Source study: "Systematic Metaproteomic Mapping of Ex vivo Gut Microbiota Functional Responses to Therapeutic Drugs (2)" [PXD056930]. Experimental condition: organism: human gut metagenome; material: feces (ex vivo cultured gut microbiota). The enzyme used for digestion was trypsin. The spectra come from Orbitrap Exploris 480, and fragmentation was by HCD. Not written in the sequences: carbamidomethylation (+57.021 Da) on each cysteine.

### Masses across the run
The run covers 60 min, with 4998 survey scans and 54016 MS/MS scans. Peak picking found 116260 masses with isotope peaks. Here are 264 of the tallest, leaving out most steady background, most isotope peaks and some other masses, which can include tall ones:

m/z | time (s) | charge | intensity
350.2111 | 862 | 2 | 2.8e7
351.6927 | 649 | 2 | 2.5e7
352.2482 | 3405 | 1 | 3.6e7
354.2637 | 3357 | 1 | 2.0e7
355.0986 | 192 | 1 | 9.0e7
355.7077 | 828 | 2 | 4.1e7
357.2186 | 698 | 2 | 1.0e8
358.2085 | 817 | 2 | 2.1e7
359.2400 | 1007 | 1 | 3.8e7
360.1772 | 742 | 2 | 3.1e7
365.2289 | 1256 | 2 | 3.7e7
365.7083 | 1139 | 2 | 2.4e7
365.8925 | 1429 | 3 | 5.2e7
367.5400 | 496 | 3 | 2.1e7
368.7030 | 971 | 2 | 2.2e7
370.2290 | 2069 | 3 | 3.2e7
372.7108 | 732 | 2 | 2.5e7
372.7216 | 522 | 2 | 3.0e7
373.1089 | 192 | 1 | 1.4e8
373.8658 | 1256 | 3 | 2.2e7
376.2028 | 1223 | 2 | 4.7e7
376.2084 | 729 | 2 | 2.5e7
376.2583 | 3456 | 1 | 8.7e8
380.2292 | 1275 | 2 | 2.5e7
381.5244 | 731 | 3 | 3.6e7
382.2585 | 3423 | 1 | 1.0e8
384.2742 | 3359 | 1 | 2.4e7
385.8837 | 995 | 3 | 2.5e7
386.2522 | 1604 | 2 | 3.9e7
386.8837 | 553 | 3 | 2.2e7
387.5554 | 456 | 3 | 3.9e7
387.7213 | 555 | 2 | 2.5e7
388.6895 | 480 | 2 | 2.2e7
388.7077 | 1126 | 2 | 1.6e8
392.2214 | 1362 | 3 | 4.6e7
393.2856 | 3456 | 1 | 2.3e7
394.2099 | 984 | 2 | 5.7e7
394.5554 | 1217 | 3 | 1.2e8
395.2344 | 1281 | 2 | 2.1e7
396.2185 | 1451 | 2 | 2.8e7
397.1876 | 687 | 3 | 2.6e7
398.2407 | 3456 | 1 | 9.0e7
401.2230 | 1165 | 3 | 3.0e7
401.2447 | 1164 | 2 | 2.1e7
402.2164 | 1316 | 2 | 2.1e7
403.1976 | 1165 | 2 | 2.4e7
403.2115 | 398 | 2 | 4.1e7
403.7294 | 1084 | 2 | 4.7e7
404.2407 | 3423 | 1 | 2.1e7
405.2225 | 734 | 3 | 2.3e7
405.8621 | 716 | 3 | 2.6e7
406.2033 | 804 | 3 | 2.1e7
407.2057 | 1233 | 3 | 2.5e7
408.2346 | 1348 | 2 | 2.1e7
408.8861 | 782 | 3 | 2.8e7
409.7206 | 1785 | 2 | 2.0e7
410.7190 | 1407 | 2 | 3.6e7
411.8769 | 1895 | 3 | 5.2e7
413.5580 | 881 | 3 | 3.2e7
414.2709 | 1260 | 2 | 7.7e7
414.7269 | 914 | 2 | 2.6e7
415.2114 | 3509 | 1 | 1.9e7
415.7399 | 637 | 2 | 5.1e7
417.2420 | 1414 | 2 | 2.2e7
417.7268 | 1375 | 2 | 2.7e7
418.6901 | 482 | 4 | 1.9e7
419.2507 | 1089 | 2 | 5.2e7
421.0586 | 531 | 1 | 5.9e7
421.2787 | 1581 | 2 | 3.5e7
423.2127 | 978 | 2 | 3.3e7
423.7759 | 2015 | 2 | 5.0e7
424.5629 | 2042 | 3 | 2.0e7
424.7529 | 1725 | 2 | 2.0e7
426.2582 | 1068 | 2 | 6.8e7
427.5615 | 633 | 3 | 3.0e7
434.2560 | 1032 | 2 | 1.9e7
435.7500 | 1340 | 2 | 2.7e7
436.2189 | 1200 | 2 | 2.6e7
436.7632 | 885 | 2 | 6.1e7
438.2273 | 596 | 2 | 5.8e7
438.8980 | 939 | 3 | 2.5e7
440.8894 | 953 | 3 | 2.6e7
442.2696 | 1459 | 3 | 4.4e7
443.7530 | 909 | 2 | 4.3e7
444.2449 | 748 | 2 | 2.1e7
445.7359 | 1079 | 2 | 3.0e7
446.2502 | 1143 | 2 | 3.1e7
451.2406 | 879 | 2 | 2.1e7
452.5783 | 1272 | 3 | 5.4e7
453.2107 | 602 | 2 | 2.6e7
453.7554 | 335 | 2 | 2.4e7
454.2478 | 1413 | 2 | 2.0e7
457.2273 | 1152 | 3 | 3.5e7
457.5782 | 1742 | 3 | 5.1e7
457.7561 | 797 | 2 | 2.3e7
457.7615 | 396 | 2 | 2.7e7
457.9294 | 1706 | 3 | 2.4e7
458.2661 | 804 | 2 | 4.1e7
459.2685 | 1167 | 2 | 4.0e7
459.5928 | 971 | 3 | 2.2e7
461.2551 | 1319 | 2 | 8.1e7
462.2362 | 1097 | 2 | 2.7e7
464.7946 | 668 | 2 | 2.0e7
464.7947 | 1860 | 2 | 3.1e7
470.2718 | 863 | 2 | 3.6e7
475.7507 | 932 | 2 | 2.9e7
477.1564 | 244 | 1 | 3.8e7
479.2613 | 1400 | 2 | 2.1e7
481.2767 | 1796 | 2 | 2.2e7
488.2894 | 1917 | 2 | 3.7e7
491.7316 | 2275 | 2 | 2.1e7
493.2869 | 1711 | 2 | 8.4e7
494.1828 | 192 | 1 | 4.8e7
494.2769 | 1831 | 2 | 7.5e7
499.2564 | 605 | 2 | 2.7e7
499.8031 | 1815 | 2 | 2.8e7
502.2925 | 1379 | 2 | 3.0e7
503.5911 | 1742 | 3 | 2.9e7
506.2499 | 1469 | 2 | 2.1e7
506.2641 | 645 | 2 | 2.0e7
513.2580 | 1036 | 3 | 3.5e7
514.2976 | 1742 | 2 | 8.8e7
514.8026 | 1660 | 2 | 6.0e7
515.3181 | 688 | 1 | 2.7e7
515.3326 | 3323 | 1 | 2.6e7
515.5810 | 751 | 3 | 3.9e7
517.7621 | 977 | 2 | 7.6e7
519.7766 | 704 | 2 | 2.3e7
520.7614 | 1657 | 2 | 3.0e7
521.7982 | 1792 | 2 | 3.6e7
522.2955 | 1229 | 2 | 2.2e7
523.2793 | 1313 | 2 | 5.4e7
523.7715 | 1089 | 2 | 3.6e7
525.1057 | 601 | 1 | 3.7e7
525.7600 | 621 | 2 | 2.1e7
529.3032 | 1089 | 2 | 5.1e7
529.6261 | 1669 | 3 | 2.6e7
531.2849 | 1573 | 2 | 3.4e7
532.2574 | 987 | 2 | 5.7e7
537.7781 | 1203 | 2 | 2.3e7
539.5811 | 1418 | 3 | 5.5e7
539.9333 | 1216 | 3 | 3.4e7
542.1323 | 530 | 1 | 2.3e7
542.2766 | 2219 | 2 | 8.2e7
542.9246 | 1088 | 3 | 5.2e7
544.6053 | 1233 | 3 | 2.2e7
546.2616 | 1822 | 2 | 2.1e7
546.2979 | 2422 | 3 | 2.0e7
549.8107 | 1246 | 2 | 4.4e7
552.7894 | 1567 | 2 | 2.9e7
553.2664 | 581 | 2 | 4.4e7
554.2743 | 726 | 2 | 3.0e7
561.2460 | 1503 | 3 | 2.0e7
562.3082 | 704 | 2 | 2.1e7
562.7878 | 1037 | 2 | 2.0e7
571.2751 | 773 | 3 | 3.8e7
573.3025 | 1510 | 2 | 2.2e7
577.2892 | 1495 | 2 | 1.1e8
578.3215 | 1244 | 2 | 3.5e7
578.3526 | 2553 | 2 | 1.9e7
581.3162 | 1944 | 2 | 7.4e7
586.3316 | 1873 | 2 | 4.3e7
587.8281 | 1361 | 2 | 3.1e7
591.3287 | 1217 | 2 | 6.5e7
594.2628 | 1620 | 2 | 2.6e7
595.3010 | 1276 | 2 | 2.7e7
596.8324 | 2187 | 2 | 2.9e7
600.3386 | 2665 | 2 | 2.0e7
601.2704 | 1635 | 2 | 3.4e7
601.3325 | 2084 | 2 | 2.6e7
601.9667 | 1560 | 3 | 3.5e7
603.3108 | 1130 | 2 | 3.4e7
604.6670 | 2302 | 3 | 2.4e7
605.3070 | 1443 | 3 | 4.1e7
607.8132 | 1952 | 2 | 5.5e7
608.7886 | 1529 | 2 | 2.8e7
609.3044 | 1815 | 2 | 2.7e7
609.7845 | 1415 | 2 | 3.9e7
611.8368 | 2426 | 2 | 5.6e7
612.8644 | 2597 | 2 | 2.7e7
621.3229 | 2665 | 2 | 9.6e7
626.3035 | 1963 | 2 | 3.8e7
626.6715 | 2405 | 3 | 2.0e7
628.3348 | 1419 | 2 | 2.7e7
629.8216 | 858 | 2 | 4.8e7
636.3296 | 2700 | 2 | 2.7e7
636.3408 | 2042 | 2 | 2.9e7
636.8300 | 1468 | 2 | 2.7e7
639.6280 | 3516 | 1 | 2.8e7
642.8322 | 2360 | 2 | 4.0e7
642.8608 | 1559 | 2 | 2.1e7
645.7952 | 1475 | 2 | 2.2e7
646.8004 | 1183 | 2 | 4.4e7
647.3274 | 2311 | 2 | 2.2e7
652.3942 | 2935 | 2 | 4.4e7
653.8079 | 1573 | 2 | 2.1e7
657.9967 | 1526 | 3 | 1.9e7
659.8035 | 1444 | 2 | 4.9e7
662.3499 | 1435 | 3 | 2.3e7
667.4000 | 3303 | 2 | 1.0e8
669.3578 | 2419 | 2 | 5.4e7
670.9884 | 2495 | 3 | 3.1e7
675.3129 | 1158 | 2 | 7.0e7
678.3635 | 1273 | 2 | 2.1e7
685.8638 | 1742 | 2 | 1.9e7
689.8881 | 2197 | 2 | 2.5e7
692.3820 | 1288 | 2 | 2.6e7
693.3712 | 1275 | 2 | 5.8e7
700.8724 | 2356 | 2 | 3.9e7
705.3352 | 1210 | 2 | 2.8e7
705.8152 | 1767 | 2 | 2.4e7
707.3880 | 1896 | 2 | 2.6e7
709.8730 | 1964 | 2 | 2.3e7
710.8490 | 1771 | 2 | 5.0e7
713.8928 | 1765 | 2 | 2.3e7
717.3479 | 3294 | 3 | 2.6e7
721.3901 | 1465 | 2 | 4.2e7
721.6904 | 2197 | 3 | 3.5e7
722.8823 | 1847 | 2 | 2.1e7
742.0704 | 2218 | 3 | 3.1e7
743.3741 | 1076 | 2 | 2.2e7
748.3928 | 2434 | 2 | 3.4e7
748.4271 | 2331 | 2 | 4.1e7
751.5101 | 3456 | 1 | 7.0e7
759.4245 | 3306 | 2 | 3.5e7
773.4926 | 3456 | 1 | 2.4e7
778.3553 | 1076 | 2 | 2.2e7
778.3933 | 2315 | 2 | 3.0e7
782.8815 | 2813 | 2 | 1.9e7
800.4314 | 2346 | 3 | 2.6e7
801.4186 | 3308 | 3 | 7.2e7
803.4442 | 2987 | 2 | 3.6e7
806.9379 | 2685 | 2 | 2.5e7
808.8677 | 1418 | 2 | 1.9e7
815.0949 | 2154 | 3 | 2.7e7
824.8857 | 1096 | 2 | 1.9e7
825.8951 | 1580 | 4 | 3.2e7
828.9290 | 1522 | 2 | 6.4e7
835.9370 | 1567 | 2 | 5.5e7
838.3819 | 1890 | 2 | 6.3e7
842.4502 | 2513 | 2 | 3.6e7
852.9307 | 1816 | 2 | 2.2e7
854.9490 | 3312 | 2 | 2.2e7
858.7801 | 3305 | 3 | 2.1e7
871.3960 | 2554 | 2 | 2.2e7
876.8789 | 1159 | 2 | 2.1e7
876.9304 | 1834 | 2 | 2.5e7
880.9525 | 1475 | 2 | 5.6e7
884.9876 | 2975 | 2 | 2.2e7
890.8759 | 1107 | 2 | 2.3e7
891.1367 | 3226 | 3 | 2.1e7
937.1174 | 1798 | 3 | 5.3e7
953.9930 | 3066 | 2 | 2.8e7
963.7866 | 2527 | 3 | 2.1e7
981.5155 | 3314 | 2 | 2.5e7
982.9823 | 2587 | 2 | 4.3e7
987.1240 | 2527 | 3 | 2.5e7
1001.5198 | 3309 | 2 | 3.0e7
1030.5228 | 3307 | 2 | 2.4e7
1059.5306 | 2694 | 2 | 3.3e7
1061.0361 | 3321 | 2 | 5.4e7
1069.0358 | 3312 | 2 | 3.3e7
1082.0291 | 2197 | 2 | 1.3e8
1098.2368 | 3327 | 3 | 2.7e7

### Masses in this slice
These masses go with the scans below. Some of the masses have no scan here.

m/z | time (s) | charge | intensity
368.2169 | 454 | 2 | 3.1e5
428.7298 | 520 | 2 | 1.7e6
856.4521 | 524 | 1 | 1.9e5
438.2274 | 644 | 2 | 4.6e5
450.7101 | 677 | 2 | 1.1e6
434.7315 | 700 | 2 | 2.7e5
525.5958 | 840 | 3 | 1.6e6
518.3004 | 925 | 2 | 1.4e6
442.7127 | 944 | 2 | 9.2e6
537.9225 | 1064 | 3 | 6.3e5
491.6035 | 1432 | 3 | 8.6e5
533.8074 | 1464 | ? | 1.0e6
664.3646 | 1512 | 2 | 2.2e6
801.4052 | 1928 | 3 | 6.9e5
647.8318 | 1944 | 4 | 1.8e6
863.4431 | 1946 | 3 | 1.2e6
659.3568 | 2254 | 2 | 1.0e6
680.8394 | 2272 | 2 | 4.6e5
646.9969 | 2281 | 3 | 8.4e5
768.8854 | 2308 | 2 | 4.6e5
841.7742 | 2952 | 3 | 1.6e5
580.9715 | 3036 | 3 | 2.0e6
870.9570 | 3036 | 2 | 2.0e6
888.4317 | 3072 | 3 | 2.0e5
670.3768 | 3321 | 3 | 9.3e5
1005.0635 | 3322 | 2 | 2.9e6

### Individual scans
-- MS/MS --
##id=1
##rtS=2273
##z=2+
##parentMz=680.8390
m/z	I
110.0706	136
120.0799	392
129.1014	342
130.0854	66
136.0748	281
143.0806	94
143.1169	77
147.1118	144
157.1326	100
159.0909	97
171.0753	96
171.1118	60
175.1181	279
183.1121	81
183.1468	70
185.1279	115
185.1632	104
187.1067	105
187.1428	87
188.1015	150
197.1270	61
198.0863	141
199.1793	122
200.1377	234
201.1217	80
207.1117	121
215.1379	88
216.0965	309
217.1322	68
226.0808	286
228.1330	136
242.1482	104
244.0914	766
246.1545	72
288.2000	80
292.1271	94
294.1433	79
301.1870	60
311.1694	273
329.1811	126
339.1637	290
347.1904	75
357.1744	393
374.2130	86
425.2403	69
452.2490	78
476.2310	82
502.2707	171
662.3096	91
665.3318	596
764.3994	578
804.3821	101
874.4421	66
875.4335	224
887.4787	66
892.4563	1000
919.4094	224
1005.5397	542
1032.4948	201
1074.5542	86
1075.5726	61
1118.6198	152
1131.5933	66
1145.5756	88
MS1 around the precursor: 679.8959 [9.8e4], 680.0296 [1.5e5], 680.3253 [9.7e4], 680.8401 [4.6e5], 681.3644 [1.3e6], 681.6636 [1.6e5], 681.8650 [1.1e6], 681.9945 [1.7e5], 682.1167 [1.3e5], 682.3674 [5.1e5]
Marked peaks:
* 129.1014 = y1-H2O+
* 130.0854 = y1-NH3+
* 147.1118 = y1+
* 159.0909 = immonium W
* 188.1015 = a2+
* 198.0863 = b2-H2O+
* 216.0965 = b2+
* 301.1870 = a3+
* 311.1694 = b3-H2O+
* 329.1811 = b3+
* 347.1904 = y3+
* 425.2403 = b4-NH3+
* 476.2310 = y4+
* 662.3096 = y5+
* 804.3821 = y7+
* 919.4094 = y8+
* 1032.4948 = y9+
* 1145.5756 = y10+
ID: NTLIDAAWEAEK, 99%

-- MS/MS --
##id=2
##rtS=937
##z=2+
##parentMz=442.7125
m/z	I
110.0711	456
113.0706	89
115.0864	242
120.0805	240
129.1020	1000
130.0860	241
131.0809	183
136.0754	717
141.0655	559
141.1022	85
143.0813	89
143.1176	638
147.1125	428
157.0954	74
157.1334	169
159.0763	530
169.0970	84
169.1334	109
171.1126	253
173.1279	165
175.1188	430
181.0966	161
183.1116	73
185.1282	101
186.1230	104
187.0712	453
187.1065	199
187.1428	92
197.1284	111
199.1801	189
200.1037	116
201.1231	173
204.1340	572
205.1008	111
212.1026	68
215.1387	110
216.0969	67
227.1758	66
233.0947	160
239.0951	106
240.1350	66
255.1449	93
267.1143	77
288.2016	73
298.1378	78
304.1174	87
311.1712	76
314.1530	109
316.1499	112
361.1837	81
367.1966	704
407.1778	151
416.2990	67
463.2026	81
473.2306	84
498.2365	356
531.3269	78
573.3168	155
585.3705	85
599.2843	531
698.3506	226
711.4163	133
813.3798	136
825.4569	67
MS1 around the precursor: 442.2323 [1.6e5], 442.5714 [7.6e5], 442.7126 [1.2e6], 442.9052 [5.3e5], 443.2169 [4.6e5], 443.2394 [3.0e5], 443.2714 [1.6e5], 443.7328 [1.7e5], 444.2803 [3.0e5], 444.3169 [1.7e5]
Marked peaks:
* 129.1020 = y1-H2O+
* 130.0860 = y1-NH3+
* 136.0754 = immonium Y
* 147.1125 = y1+
* 159.0763 = a2+
* 186.1230 = y2-H2O+
* 187.0712 = b2+
* 187.1065 = y2-NH3+
* 204.1340 = y2+
* 298.1378 = int. DVT-H2O
* 316.1499 = int. DVT
* 367.1966 = y3+
* 498.2365 = y4+
* 599.2843 = y5+
* 698.3506 = y6+
* 813.3798 = y7+
ID: ADVTMYGK, 99%

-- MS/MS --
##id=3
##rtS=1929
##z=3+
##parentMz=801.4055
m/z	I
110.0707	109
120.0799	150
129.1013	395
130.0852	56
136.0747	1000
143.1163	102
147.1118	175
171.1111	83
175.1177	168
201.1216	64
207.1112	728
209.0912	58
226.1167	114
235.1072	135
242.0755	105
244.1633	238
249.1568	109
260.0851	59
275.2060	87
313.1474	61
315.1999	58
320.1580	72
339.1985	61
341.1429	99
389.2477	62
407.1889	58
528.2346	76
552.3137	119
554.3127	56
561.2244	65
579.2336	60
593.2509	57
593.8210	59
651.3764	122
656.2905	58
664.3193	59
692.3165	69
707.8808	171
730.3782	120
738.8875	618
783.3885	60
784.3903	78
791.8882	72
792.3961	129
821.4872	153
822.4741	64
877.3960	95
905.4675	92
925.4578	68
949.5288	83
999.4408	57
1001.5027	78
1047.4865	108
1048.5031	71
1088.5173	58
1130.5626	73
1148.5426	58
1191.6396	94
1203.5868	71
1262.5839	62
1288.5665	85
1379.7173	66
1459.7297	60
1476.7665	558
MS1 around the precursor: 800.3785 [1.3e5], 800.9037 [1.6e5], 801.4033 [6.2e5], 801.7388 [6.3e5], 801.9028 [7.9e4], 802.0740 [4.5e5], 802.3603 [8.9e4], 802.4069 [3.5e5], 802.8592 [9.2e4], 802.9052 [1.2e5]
Marked peaks:
* 129.1013 = y1-H2O+
* 130.0852 = y1-NH3+
* 136.0747 = immonium Y
* 143.1163 = int. GI-CO
* 147.1118 = y1+
* 171.1111 = int. GI
* 207.1112 = a2+
* 235.1072 = b2+
* 242.0755 = int. N(deam)GS-H2O
* 260.0851 = int. N(deam)GS
* 275.2060 = y2+
* 320.1580 = int. VYG
* 389.2477 = y3+
* 407.1889 = int. GSVY
* 528.2346 = int. PSTGNA
* 552.3137 = y4+
* 593.2509 = b6+
* 651.3764 = y5+
* 730.3782 = y14-NH3++
* 738.8875 = y14++
* 821.4872 = y7+
* 905.4675 = y17++
* 949.5288 = y8+
* 1191.6396 = y11+
* 1379.7173 = y13+
* 1459.7297 = y14-NH3+
* 1476.7665 = y14+
ID: AYN(deam)GSVYGIPSTGNAQGIVYNKK, 90%

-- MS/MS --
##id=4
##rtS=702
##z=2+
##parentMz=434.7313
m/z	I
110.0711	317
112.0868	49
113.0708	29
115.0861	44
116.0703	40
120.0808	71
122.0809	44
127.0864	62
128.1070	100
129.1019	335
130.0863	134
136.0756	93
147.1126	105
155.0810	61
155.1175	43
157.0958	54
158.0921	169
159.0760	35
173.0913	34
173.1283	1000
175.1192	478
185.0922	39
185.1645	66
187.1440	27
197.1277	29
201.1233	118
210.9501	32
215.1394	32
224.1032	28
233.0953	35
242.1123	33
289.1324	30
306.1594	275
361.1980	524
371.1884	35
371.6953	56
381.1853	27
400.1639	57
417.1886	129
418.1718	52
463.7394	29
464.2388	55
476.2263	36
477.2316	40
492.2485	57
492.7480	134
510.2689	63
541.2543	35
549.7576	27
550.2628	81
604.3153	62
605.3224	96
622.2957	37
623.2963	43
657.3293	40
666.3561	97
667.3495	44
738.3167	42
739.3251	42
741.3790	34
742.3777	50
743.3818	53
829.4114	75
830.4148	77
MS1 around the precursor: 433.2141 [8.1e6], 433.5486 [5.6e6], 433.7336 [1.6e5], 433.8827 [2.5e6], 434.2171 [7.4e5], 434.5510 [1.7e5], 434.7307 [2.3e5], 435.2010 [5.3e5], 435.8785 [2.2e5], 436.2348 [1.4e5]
Marked peaks:
* 112.0868 = immonium R-NH3
* 136.0756 = immonium Y
* 158.0921 = y1-NH3+
* 175.1192 = y1+
* 185.0922 = b2-H2O+
* 242.1123 = b3-H2O+
* 492.2485 = y4-H2O+
* 510.2689 = y4+
* 666.3561 = y6+
ID: TTGVATYR, 90%

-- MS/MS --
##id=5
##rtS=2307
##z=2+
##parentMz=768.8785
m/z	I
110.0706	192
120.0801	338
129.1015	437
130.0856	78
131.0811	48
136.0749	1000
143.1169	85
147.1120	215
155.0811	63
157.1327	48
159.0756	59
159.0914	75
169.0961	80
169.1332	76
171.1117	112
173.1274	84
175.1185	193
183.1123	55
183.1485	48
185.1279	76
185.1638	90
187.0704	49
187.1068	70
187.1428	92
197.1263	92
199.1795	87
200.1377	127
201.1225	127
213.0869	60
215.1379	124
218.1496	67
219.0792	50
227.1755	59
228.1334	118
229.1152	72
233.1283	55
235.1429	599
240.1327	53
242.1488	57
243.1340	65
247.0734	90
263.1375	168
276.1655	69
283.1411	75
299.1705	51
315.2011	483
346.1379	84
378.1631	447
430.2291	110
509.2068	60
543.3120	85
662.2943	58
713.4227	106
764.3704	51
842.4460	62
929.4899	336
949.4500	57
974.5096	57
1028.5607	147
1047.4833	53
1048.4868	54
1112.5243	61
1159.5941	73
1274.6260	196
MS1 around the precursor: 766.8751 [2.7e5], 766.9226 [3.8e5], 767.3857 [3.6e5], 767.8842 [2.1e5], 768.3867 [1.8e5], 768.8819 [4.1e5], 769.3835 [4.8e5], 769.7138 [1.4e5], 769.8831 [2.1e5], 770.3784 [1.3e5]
Marked peaks:
* 129.1015 = y1-H2O+
* 130.0856 = y1-NH3+
* 136.0749 = immonium Y
* 143.1169 = int. GI-CO
* 147.1120 = y1+
* 159.0756 = int. EG-CO
* 169.0961 = int. PA
* 171.1117 = int. GI
* 187.0704 = int. EG
* 187.1068 = int. VS
* 199.1795 = int. IL-CO
* 200.1377 = y2-H2O+
* 201.1225 = y2-NH3+
* 213.0869 = int. DP
* 218.1496 = y2+
* 219.0792 = int. DM-CO
* 227.1755 = int. IL
* 229.1152 = int. LD
* 235.1429 = a2+
* 247.0734 = int. DM
* 263.1375 = b2+
* 315.2011 = y3+
* 378.1631 = b3+
* 430.2291 = y4+
* 509.2068 = b4+
* 543.3120 = y5+
* 713.4227 = y7+
* 929.4899 = y9+
* 1028.5607 = y10+
* 1159.5941 = y11+
* 1274.6260 = y12+
ID: YVDMVSEGILDPAK, 90%

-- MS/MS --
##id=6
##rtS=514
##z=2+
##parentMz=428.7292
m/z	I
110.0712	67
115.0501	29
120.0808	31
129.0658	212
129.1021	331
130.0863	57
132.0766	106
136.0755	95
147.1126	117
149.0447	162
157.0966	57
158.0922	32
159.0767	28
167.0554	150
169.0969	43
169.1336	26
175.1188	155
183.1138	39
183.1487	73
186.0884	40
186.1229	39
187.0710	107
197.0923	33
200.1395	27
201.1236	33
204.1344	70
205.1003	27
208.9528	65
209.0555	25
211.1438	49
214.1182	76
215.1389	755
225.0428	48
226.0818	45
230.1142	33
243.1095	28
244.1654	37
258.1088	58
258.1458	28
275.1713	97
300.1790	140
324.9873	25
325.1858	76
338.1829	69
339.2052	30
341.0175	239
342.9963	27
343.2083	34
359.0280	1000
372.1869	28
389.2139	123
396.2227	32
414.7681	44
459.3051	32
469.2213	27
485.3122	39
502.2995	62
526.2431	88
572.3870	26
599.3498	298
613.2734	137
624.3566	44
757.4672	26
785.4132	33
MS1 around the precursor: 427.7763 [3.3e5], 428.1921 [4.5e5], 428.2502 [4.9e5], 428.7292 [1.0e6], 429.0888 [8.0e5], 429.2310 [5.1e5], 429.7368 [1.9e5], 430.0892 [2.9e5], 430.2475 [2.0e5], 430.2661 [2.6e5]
Marked peaks:
* 129.0658 = b2+
* 129.1021 = y1-H2O+
* 130.0863 = y1-NH3+
* 147.1126 = y1+
* 186.1229 = y2-H2O+
* 204.1344 = y2+
* 230.1142 = a3+
* 243.1095 = int. NAG
* 258.1088 = b3+
* 258.1458 = y3-NH3+
* 275.1713 = y3+
* 300.1790 = y6++
* 325.1858 = int. PLN
* 372.1869 = y4-NH3+
* 389.2139 = y4+
* 396.2227 = int. PLNA
* 502.2995 = y5+
* 599.3498 = y6+
* 785.4132 = y8+
ID: AGEPLNAGK, 99%

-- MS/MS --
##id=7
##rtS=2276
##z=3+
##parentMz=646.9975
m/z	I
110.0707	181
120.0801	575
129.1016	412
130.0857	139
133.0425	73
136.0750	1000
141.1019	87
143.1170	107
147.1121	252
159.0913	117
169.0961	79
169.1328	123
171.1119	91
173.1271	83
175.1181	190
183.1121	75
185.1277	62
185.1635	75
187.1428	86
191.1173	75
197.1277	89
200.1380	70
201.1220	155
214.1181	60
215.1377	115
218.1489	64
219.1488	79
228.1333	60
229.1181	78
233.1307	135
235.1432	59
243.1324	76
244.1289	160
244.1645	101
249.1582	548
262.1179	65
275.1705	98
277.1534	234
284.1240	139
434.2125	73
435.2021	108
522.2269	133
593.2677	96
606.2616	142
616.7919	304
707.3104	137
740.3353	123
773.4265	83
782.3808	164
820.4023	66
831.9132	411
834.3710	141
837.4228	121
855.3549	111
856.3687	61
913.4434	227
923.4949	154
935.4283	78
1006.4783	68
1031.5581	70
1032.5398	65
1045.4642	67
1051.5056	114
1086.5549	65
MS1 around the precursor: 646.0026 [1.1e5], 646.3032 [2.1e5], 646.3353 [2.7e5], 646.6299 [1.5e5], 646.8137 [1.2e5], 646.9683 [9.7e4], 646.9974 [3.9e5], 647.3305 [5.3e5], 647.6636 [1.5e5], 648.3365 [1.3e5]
Marked peaks:
* 120.0801 = immonium F
* 129.1016 = y1-H2O+
* 130.0857 = y1-NH3+
* 133.0425 = immonium C(cam)
* 136.0750 = immonium Y
* 147.1121 = y1+
* 169.1328 = int. PV-CO
* 197.1277 = int. PV
* 200.1380 = y2-H2O+
* 201.1220 = y2-NH3+
* 214.1181 = int. VN
* 218.1489 = y2+
* 228.1333 = int. NL
* 249.1582 = a2+
* 275.1705 = y3+
* 277.1534 = b2+
* 435.2021 = y4+
* 522.2269 = y5+
* 593.2677 = y6+
* 740.3353 = y7+
* 782.3808 = y14++
* 831.9132 = y15++
* 855.3549 = y8+
* 913.4434 = y16++
ID: IYVNLREPVDFASCGAK, 99%

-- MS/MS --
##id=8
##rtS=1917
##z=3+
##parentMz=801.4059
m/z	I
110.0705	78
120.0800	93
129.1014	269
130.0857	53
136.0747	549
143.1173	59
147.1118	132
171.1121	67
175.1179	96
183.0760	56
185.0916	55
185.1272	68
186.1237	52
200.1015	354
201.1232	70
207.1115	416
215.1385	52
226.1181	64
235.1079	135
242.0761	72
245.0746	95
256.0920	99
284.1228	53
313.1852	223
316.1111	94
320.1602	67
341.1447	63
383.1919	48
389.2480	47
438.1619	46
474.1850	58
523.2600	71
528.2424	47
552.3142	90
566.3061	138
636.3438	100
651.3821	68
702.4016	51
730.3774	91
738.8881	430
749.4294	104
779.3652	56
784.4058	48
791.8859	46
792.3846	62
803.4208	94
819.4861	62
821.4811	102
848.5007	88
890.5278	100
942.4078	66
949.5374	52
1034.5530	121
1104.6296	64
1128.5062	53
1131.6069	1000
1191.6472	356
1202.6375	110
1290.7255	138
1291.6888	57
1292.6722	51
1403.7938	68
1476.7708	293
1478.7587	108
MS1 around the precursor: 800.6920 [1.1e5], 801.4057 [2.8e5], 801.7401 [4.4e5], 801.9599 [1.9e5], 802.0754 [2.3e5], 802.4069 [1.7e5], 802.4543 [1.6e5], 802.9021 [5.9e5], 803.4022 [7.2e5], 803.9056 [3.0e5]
Same precursor as scan 3 and at about the same time. Shared peaks include that scan's y3+, y4+, y5+, y7+, y8+, y11+, y14+ and y14++.
Marked peaks:
* 129.1014 = y1-H2O+
* 130.0857 = y1-NH3+
* 136.0747 = immonium Y
* 147.1118 = y1+
* 207.1115 = a2+
* 235.1079 = b2+
* 320.1602 = int. VYG
* 389.2480 = y3+
* 552.3142 = y4+
* 651.3821 = y5+
* 730.3774 = y14-NH3++
* 738.8881 = y14++
* 821.4811 = y7+
* 949.5374 = y8+
* 1191.6472 = y11+
* 1292.6722 = y12+
* 1476.7708 = y14+
ID: AYN(deam)GSVYGIPSTGNAQGIVYNKK, 85%; alternatively another sequence or form, 15%

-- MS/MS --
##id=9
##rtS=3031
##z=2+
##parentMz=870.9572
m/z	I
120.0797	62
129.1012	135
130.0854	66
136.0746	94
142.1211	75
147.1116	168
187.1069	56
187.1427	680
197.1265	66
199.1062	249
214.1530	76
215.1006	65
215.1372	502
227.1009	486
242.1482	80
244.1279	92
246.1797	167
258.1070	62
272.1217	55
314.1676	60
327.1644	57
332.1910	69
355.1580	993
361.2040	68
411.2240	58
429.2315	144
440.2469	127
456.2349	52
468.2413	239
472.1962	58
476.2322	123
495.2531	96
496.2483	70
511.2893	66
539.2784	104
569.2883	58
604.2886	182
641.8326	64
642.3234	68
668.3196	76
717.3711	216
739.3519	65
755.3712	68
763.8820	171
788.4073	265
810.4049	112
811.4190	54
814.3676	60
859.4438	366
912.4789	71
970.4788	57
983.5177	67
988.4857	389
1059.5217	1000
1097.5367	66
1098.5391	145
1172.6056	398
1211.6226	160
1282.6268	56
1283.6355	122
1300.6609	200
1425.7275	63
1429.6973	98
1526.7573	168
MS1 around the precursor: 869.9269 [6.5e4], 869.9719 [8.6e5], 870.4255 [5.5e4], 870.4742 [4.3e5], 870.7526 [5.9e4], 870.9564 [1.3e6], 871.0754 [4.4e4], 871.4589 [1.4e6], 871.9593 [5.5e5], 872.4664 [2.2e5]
Marked peaks:
* 129.1012 = y1-H2O+
* 130.0854 = y1-NH3+
* 147.1116 = y1+
* 187.1069 = int. DV-CO
* 187.1427 = a2+
* 197.1265 = b2-H2O+
* 199.1062 = int. TP
* 214.1530 = int. QI-CO
* 215.1006 = int. DV
* 215.1372 = b2+
* 227.1009 = int. PE
* 242.1482 = int. QI
* 246.1797 = y2+
* 258.1070 = int. EQ
* 272.1217 = int. AEA
* 314.1676 = int. IAE
* 355.1580 = int. PEQ
* 361.2040 = y3+
* 468.2413 = int. PEQI
* 472.1962 = int. LQDD
* 476.2322 = y4+
* 539.2784 = int. PEQIA
* 569.2883 = b5+
* 604.2886 = y5+
* 641.8326 = y12-H2O++
* 642.3234 = y12-NH3++
* 668.3196 = int. PEQIAE
* 717.3711 = y6+
* 755.3712 = y14-NH3++
* 763.8820 = y14++
* 788.4073 = y7+
* 859.4438 = y8+
* 970.4788 = y9-H2O+
* 988.4857 = y9+
* 1059.5217 = y10+
* 1172.6056 = y11+
* 1283.6355 = y12-NH3+
* 1300.6609 = y12+
* 1429.6973 = y13+
* 1526.7573 = y14+
ID: LTPEQIAEAALQDDVK, 99%
Probable co-eluting peptide: TIVDVLDATTTLYNAK, 2+, precursor 869.47. Ions: y3+ 332.1910, b4+ 429.2315, y4+ 495.2531, y10+ 1097.5367

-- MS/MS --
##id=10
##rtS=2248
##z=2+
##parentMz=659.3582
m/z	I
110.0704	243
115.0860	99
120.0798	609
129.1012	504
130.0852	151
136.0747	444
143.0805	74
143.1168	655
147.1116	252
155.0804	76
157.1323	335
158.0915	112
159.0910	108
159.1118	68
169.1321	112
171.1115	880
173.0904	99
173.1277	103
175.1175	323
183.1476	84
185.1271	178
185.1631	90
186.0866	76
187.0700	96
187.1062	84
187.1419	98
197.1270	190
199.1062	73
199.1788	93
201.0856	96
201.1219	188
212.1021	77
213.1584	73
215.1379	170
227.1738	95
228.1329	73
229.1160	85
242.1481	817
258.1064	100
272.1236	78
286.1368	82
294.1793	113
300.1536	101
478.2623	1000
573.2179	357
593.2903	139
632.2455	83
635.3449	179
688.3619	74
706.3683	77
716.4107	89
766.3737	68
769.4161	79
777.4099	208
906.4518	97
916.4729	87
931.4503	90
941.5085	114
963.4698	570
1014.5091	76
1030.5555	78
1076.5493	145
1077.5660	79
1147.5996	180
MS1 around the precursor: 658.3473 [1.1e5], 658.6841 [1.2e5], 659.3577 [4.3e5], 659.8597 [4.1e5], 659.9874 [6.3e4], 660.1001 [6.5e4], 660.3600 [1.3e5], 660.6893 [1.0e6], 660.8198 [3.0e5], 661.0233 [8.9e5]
Marked peaks:
* 120.0798 = immonium F
* 129.1012 = y1-H2O+
* 130.0852 = y1-NH3+
* 143.1168 = a2+
* 147.1116 = y1+
* 157.1323 = int. AL-CO
* 171.1115 = b2+
* 173.0904 = int. EA-CO
* 185.1271 = int. AL
* 187.0700 = int. GE
* 201.0856 = int. EA
* 201.1219 = int. LD-CO
* 229.1160 = int. LD
* 242.1481 = b3+
* 258.1064 = int. GEA
* 294.1793 = y2+
* 300.1536 = int. LGE
* 478.2623 = y4+
* 593.2903 = y5+
* 688.3619 = y6-H2O+
* 706.3683 = y6+
* 777.4099 = y7+
* 906.4518 = y8+
* 963.4698 = y9+
* 1076.5493 = y10+
* 1147.5996 = y11+
ID: AVALGEALDPSFK, 99%

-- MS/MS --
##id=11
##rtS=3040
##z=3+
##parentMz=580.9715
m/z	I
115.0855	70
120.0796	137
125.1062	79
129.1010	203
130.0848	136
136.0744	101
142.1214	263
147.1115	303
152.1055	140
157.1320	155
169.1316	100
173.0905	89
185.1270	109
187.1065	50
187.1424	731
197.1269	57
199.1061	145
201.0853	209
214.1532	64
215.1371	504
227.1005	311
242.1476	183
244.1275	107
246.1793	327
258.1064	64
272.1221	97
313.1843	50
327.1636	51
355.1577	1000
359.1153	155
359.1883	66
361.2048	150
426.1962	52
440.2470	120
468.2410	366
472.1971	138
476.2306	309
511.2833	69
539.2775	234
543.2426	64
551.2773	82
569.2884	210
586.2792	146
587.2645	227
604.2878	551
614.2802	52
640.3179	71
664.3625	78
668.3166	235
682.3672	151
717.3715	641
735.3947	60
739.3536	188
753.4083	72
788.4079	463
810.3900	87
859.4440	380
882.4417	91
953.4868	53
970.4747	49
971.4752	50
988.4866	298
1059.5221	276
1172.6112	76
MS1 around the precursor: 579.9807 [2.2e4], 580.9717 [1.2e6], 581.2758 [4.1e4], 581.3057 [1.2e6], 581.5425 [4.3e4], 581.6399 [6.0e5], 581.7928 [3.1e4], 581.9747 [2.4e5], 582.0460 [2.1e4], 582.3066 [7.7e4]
The same neutral mass as scan 9, in a different charge state and at about the same time. The peaks in common include that scan's y4+, y5+, y6+, y7+, y8+, y9+, y10+ and y11+.
Marked peaks:
* 129.1010 = y1-H2O+
* 130.0848 = y1-NH3+
* 147.1115 = y1+
* 157.1320 = int. IA-CO
* 173.0905 = int. AE-CO
* 185.1270 = int. IA
* 187.1424 = a2+
* 197.1269 = b2-H2O+
* 199.1061 = int. TP
* 201.0853 = int. AE
* 214.1532 = int. QI-CO
* 215.1371 = b2+
* 227.1005 = int. PE
* 242.1476 = int. QI
* 246.1793 = y2+
* 258.1064 = int. EQ
* 272.1221 = int. AEA
* 313.1843 = int. QIA
* 355.1577 = int. PEQ
* 359.1153 = int. QDD
* 359.1883 = y6++
* 361.2048 = y3+
* 468.2410 = int. PEQI
* 472.1971 = int. LQDD
* 476.2306 = y4+
* 539.2775 = int. PEQIA
* 551.2773 = b5-H2O+
* 569.2884 = b5+
* 586.2792 = y5-H2O+
* 587.2645 = y5-NH3+
* 604.2878 = y5+
* 664.3625 = b6-H2O+
* 668.3166 = int. PEQIAE
* 682.3672 = b6+
* 717.3715 = y6+
* 735.3947 = b7-H2O+
* 753.4083 = b7+
* 788.4079 = y7+
* 859.4440 = y8+
* 882.4417 = b8+
* 953.4868 = b9+
* 970.4747 = y9-H2O+
* 971.4752 = y9-H2O+ iso1
* 988.4866 = y9+
* 1059.5221 = y10+
* 1172.6112 = y11+
ID: LTPEQIAEAALQDDVK, 99%

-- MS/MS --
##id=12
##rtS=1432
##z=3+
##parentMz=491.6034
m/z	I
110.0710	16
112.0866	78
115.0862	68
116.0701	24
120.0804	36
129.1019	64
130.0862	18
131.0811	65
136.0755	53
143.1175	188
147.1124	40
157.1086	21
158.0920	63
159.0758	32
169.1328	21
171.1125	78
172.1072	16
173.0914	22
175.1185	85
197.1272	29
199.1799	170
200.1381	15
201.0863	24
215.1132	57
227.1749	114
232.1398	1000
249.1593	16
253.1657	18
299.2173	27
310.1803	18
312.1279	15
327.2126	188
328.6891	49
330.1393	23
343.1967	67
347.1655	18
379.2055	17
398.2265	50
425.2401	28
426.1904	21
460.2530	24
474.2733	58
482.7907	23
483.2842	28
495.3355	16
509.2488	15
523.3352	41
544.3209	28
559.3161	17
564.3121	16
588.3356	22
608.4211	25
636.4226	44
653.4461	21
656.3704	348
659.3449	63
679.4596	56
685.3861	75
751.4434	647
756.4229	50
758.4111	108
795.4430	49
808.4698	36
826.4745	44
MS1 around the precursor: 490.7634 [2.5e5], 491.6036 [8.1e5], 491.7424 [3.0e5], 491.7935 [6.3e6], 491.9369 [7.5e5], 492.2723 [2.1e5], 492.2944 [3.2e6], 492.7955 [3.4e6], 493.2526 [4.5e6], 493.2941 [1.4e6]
Marked peaks:
* 129.1019 = y1-H2O+
* 130.0862 = y1-NH3+
* 131.0811 = a2+
* 147.1124 = y1+
* 159.0758 = b2+
ID: SAAELNEELVAAKK, 50%; alternatively another sequence or form, 50%

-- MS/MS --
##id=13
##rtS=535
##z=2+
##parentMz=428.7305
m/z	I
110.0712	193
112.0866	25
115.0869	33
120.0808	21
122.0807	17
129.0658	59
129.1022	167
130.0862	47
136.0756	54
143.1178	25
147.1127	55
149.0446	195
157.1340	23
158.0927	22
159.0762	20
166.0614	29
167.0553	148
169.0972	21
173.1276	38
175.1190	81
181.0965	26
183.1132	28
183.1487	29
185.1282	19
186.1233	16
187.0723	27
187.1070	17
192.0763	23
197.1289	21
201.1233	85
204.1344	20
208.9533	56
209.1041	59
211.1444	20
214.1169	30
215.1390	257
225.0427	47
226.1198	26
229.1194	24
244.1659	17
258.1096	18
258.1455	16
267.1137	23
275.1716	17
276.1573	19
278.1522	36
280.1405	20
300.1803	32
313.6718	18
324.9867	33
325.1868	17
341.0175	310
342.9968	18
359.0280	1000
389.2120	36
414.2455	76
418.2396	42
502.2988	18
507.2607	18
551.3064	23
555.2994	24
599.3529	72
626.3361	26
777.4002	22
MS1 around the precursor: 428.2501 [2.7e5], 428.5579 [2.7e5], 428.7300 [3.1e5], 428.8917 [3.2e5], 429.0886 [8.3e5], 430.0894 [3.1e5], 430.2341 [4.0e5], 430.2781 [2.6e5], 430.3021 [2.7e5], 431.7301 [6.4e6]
The same precursor as scan 6 and at about the same time. Shared peaks include scan 6's b3+, y1+, y2+, y3+, y4+, y5+, y6+ and y6++.
Marked peaks:
* 129.0658 = b2+
* 129.1022 = y1-H2O+
* 130.0862 = y1-NH3+
* 147.1127 = y1+
* 186.1233 = y2-H2O+
* 187.1070 = y2-NH3+
* 204.1344 = y2+
* 258.1096 = b3+
* 258.1455 = y3-NH3+
* 275.1716 = y3+
* 300.1803 = y6++
* 389.2120 = y4+
* 502.2988 = y5+
* 599.3529 = y6+
ID: AGEPLNAGK, 90%
Probable co-eluting peptide: AHALNPEHPAAR, 3+, precursor 428.56. Ions: y1+ 175.1190, b2+ 209.1041, b3+ 280.1405, y4+ 414.2455, y5+ 551.3064, y7+ 777.4002

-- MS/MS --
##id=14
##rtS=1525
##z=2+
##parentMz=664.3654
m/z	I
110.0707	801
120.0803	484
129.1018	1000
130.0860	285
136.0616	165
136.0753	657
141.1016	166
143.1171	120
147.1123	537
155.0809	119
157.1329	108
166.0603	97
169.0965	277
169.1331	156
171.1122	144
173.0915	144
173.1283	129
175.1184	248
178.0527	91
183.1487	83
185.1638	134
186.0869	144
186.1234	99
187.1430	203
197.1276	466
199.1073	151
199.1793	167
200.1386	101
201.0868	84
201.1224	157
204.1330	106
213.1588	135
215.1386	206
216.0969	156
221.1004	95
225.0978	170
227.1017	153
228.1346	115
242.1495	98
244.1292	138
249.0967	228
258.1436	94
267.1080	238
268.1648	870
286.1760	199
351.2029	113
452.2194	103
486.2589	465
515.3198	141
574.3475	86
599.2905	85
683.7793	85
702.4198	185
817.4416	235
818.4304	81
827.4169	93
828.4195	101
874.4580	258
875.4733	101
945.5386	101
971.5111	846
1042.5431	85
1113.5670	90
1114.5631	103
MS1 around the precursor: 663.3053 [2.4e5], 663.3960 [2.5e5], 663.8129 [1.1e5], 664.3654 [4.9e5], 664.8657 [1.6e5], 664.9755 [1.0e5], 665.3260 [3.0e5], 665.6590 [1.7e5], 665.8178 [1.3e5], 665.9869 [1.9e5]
Marked peaks: no assignments
ID: unknown

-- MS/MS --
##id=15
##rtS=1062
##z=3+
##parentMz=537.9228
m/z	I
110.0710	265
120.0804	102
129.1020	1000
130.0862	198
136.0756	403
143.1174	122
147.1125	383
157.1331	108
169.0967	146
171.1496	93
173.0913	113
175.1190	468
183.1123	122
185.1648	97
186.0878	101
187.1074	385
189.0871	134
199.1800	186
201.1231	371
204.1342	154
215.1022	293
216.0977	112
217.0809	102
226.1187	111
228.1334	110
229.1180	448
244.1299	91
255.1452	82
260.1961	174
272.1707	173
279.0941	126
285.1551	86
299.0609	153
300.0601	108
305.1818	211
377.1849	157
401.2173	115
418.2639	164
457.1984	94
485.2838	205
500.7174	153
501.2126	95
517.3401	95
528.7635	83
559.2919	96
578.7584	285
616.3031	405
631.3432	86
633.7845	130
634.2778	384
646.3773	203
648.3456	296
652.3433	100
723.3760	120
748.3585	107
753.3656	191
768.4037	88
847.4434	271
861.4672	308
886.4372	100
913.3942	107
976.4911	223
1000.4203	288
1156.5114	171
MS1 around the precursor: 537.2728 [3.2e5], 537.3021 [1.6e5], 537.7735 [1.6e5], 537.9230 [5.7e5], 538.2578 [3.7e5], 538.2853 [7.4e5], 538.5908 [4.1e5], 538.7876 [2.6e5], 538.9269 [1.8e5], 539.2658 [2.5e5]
Marked peaks:
* 110.0710 = immonium H
* 175.1190 = y1+
* 201.1231 = a2+
* 216.0977 = int. GSA
* 226.1187 = int. GVS-H2O
* 229.1180 = b2+
* 244.1299 = int. GVS
* 285.1551 = int. VQG
* 377.1849 = y7++
* 401.2173 = y3+
* 457.1984 = y8++
* 500.7174 = y9++
* 559.2919 = y5+
* 578.7584 = y11++
* 616.3031 = y6+
* 633.7845 = y12-H2O++
* 634.2778 = y12-NH3++
* 753.3656 = y7+
* 913.3942 = y8+
* 1000.4203 = y9+
* 1156.5114 = y11+
ID: IDVQGVSCHGSAPER, 98%

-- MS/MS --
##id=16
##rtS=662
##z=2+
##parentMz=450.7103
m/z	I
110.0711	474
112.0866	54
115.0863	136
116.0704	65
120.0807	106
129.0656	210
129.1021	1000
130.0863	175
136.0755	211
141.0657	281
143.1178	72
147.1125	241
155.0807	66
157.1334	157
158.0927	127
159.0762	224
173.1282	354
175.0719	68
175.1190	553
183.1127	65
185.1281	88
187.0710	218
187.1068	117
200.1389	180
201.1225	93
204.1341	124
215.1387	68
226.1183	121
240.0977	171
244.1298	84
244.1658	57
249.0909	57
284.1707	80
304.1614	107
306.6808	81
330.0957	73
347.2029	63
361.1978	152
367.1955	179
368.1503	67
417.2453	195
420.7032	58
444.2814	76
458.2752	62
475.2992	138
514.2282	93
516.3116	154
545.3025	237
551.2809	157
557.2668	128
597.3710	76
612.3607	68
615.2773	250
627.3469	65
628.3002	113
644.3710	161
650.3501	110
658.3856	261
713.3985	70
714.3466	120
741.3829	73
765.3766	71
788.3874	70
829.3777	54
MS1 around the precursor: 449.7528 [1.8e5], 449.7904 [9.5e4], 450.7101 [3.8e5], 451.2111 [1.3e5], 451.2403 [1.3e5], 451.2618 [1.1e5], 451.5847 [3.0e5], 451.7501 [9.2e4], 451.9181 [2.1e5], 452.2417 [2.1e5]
Relative to scan 2, the neutral mass is about 16.00 Da heavier. Shared peaks include that scan's b2+, y1+, y2+ and y3+. Moved by the same mass: that scan's y4+ to 514.2282, y5+ to 615.2773, y6+ to 714.3466, y7+ to 829.3777.
Marked peaks:
* 129.1021 = y1-H2O+
* 130.0863 = y1-NH3+
* 136.0755 = immonium Y
* 147.1125 = y1+
* 159.0762 = a2+
* 187.0710 = b2+
* 187.1068 = y2-NH3+
* 204.1341 = y2+
* 367.1955 = y3+
* 514.2282 = y4+
* 551.2809 = y5-CH4SO+
* 615.2773 = y5+
* 650.3501 = y6-CH4SO+
* 714.3466 = y6+
* 765.3766 = y7-CH4SO+
* 829.3777 = y7+
ID: ADVTM(ox)YGK, 99%

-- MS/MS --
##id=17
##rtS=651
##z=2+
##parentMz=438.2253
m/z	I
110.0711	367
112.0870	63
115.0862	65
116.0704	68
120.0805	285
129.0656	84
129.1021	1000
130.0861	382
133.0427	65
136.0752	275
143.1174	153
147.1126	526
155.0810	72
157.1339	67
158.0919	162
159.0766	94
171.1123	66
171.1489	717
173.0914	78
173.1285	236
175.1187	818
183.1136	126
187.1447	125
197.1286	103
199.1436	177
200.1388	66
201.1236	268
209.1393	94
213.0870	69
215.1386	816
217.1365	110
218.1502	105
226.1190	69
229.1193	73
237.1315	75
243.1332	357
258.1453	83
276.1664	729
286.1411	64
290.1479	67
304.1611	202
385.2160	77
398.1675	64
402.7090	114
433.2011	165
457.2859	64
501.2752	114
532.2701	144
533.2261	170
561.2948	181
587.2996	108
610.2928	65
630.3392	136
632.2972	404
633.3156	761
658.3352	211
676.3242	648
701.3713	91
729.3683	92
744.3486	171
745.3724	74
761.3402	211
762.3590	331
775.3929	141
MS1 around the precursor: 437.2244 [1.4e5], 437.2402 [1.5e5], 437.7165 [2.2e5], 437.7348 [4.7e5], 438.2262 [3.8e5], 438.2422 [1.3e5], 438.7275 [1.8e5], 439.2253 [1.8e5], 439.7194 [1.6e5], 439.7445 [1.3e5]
Marked peaks: no assignments
ID: unknown

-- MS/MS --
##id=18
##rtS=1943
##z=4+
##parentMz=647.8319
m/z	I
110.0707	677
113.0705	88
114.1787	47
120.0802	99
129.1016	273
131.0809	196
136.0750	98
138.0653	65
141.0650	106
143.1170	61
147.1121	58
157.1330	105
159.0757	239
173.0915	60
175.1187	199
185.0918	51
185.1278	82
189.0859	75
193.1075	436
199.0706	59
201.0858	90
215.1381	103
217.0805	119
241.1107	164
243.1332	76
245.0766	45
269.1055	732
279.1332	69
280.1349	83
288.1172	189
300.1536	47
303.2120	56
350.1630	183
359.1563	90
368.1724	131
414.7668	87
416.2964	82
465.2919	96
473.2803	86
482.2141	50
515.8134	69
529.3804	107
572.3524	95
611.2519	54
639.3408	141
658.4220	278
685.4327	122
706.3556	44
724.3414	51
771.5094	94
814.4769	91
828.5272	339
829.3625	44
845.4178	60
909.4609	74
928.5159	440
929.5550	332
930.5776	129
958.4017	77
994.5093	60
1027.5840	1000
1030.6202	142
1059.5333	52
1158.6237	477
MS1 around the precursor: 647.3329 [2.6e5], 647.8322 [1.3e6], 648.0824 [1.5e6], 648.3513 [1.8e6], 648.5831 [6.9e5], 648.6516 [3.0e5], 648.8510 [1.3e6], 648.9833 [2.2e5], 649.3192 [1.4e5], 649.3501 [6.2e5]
Marked peaks:
* 131.0809 = a2+
* 141.0650 = b2-H2O+
* 159.0757 = b2+
* 175.1187 = y1+
* 288.1172 = b3+
* 300.1536 = int. LEG
* 303.2120 = y2+
* 359.1563 = b4+
* 414.7668 = y7++
* 416.2964 = y3+
* 465.2919 = y8++
* 515.8134 = y9++
* 529.3804 = y4+
* 658.4220 = y5+
* 706.3556 = y19+++
* 771.5094 = y6+
* 828.5272 = y7+
* 845.4178 = y15++
* 909.4609 = y16++
* 994.5093 = y18++
* 1030.6202 = y9+
ID: ASEALEGLKGDNEDETTGIEIIKR, 99%
Probable co-eluting peptide: HMVNELVANLR, 2+, precursor 648.35. Ions: b2+ 269.1055, b3+ 368.1724, y4+ 473.2803, b4+ 482.2141, y5+ 572.3524, y6+ 685.4327, b6+ 724.3414, y7+ 814.4769, y8+ 928.5159, y9+ 1027.5840, y10+ 1158.6237

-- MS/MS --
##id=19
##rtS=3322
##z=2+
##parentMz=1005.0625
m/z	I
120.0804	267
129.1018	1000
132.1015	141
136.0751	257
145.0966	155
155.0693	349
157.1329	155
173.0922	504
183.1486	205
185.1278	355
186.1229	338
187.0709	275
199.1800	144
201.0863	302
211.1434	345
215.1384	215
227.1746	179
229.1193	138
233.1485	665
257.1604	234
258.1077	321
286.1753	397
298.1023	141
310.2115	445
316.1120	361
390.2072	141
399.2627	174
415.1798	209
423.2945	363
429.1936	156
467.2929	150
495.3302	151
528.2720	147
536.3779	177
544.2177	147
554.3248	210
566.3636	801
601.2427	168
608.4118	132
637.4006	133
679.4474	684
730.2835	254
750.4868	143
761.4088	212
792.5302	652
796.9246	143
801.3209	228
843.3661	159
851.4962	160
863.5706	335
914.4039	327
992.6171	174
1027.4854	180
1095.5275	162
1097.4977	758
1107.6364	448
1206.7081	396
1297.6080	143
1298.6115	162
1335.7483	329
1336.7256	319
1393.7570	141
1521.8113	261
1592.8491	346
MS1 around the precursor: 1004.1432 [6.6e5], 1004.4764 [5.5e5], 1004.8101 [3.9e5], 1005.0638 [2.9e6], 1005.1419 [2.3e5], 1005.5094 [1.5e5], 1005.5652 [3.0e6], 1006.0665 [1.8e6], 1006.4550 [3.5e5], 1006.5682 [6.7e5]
Marked peaks:
* 132.1015 = y1+
* 215.1384 = y2-H2O+
* 233.1485 = y2+
* 257.1604 = b3+
* 258.1077 = int. GEA
* 286.1753 = y3-H2O+
* 298.1023 = int. AED-H2O
* 310.2115 = int. PLV
* 316.1120 = int. AED
* 399.2627 = y4-H2O+
* 415.1798 = int. AEDV
* 423.2945 = int. PLVI
* 429.1936 = int. IAED
* 467.2929 = b5+
* 536.3779 = int. PLVII
* 554.3248 = b11++
* 566.3636 = b6+
* 679.4474 = b7+
* 761.4088 = b15++
* 792.5302 = b8+
* 796.9246 = b16++
* 863.5706 = b9+
* 992.6171 = b10+
* 1107.6364 = b11+
* 1206.7081 = b12+
* 1335.7483 = b13+
* 1521.8113 = b15+
* 1592.8491 = b16+
ID: AGKPLVIIAEDVEGEALATL, 99%

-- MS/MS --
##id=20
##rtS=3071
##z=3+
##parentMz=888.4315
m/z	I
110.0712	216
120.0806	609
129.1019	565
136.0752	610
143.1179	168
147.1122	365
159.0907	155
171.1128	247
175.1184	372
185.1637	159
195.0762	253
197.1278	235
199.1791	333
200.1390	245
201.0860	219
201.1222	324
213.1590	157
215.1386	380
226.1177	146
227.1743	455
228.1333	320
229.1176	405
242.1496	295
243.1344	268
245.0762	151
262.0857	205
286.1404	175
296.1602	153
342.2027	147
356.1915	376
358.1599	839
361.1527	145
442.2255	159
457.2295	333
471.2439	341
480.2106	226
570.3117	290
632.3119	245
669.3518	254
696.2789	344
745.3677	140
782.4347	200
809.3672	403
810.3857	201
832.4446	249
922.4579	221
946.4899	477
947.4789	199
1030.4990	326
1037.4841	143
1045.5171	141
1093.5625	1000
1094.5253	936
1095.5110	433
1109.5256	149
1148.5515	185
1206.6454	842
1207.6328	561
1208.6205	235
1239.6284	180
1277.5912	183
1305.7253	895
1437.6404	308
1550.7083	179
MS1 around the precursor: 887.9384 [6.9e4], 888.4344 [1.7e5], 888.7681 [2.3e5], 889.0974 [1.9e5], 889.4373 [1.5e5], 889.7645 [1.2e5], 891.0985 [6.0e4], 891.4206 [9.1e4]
Marked peaks:
* 129.1019 = y1-H2O+
* 147.1122 = y1+
* 215.1386 = a2+
* 243.1344 = b2+
* 296.1602 = b3-H2O+
* 442.2255 = b4+
* 480.2106 = y4+
* 669.3518 = b7+
* 696.2789 = y6+
* 745.3677 = y7-CH4SO+
* 782.4347 = b8+
* 809.3672 = y7+
* 922.4579 = y8+
* 1030.4990 = y10-CH4SO+
* 1037.4841 = y9+
* 1094.5253 = y10+
ID: EIAQVGAISANSDAEIGDIISEAM(ox)DK, 90%
Probable co-eluting peptide: IDEIVIFNSLGSEAIR, 2+, precursor 888.49. Ions: y1+ 175.1184, b2+ 229.1176, b3+ 358.1599, b4+ 471.2439, b5+ 570.3117, y8+ 832.4446, y9+ 946.4899, y10+ 1093.5625, y11+ 1206.6454

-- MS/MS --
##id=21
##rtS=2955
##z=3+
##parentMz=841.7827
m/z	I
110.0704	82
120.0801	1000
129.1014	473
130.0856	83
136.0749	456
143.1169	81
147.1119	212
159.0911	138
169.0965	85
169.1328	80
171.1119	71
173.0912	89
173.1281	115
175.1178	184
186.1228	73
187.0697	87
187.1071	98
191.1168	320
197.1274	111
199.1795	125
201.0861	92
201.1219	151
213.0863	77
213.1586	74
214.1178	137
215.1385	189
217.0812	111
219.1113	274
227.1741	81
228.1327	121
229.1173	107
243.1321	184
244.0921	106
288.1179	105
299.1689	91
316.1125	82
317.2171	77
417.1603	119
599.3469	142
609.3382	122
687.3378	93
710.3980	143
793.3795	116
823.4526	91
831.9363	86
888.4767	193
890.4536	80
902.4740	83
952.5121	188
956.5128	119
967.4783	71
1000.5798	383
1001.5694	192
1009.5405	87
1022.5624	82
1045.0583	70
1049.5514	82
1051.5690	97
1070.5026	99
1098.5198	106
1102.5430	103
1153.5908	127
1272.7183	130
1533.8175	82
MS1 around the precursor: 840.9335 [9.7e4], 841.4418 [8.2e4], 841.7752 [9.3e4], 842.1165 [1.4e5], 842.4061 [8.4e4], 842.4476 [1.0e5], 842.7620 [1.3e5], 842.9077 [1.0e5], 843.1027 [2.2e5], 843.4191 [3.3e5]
Marked peaks:
* 120.0801 = immonium F
* 129.1014 = y1-H2O+
* 130.0856 = y1-NH3+
* 136.0749 = immonium Y
* 143.1169 = int. LG-CO
* 147.1119 = y1+
* 169.1328 = int. PV-CO
* 171.1119 = int. LG
* 173.0912 = int. AT
* 187.0697 = int. DA
* 191.1168 = a2+
* 197.1274 = int. PV
* 199.1795 = int. IL-CO
* 201.0861 = int. AE
* 215.1385 = int. EI-CO
* 217.0812 = int. TD
* 219.1113 = b2+
* 227.1741 = int. IL
* 243.1321 = int. EI
* 244.0921 = int. EN
* 288.1179 = int. ATD
* 316.1125 = int. DAE
* 317.2171 = y3+
* 417.1603 = int. TDAE
* 599.3469 = y12-H2O++
* 710.3980 = y14++
* 831.9363 = y16++
* 888.4767 = y17++
* 1000.5798 = y10+
* 1009.5405 = y19++
* 1045.0583 = y20++
* 1272.7183 = y13+
* 1533.8175 = y15+
ID: FATDAEILENFGSKPGYLGPVGIK, 90%

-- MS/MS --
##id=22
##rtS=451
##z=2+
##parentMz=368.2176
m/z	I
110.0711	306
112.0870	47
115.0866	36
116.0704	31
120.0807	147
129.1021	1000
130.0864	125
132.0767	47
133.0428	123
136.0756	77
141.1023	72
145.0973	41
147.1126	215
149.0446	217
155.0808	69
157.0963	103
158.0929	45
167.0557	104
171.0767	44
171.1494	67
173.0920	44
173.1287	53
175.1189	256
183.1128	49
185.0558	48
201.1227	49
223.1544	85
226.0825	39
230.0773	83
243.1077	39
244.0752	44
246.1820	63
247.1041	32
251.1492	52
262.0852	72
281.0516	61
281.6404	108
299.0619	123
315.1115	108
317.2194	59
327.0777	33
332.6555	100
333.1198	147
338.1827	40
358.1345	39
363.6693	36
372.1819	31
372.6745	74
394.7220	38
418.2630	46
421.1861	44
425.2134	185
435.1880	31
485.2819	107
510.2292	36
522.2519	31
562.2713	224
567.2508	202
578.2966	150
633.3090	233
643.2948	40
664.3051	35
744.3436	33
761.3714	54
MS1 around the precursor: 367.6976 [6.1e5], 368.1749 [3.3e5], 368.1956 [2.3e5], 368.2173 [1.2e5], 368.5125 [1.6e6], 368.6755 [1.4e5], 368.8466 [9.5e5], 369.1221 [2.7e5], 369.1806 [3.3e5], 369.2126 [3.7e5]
Marked peaks: no assignments
ID: not identified

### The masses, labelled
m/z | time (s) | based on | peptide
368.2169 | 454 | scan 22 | unknown
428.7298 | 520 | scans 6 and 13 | AGEPLNAGK
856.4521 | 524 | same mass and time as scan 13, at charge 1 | AGEPLNAGK
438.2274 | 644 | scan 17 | unknown
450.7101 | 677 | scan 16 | ADVTM(ox)YGK
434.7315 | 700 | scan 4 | TTGVATYR
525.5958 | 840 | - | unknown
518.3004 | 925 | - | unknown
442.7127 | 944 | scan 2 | ADVTMYGK
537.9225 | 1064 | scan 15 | IDVQGVSCHGSAPER
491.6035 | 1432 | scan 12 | SAAELNEELVAAKK (only a guess)
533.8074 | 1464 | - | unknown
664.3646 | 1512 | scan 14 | unknown
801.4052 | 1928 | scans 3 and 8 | AYN(deam)GSVYGIPSTGNAQGIVYNKK
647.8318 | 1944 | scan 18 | ASEALEGLKGDNEDETTGIEIIKR
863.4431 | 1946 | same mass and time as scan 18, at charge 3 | ASEALEGLKGDNEDETTGIEIIKR
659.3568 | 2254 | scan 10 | AVALGEALDPSFK
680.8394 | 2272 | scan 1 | NTLIDAAWEAEK
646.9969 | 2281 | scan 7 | IYVNLREPVDFASCGAK
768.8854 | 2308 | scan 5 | YVDMVSEGILDPAK
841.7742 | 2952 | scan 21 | FATDAEILENFGSKPGYLGPVGIK
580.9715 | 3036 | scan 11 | LTPEQIAEAALQDDVK
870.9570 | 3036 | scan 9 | LTPEQIAEAALQDDVK
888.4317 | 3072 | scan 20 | EIAQVGAISANSDAEIGDIISEAM(ox)DK
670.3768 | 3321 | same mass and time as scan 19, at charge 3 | AGKPLVIIAEDVEGEALATL
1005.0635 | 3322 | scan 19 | AGKPLVIIAEDVEGEALATL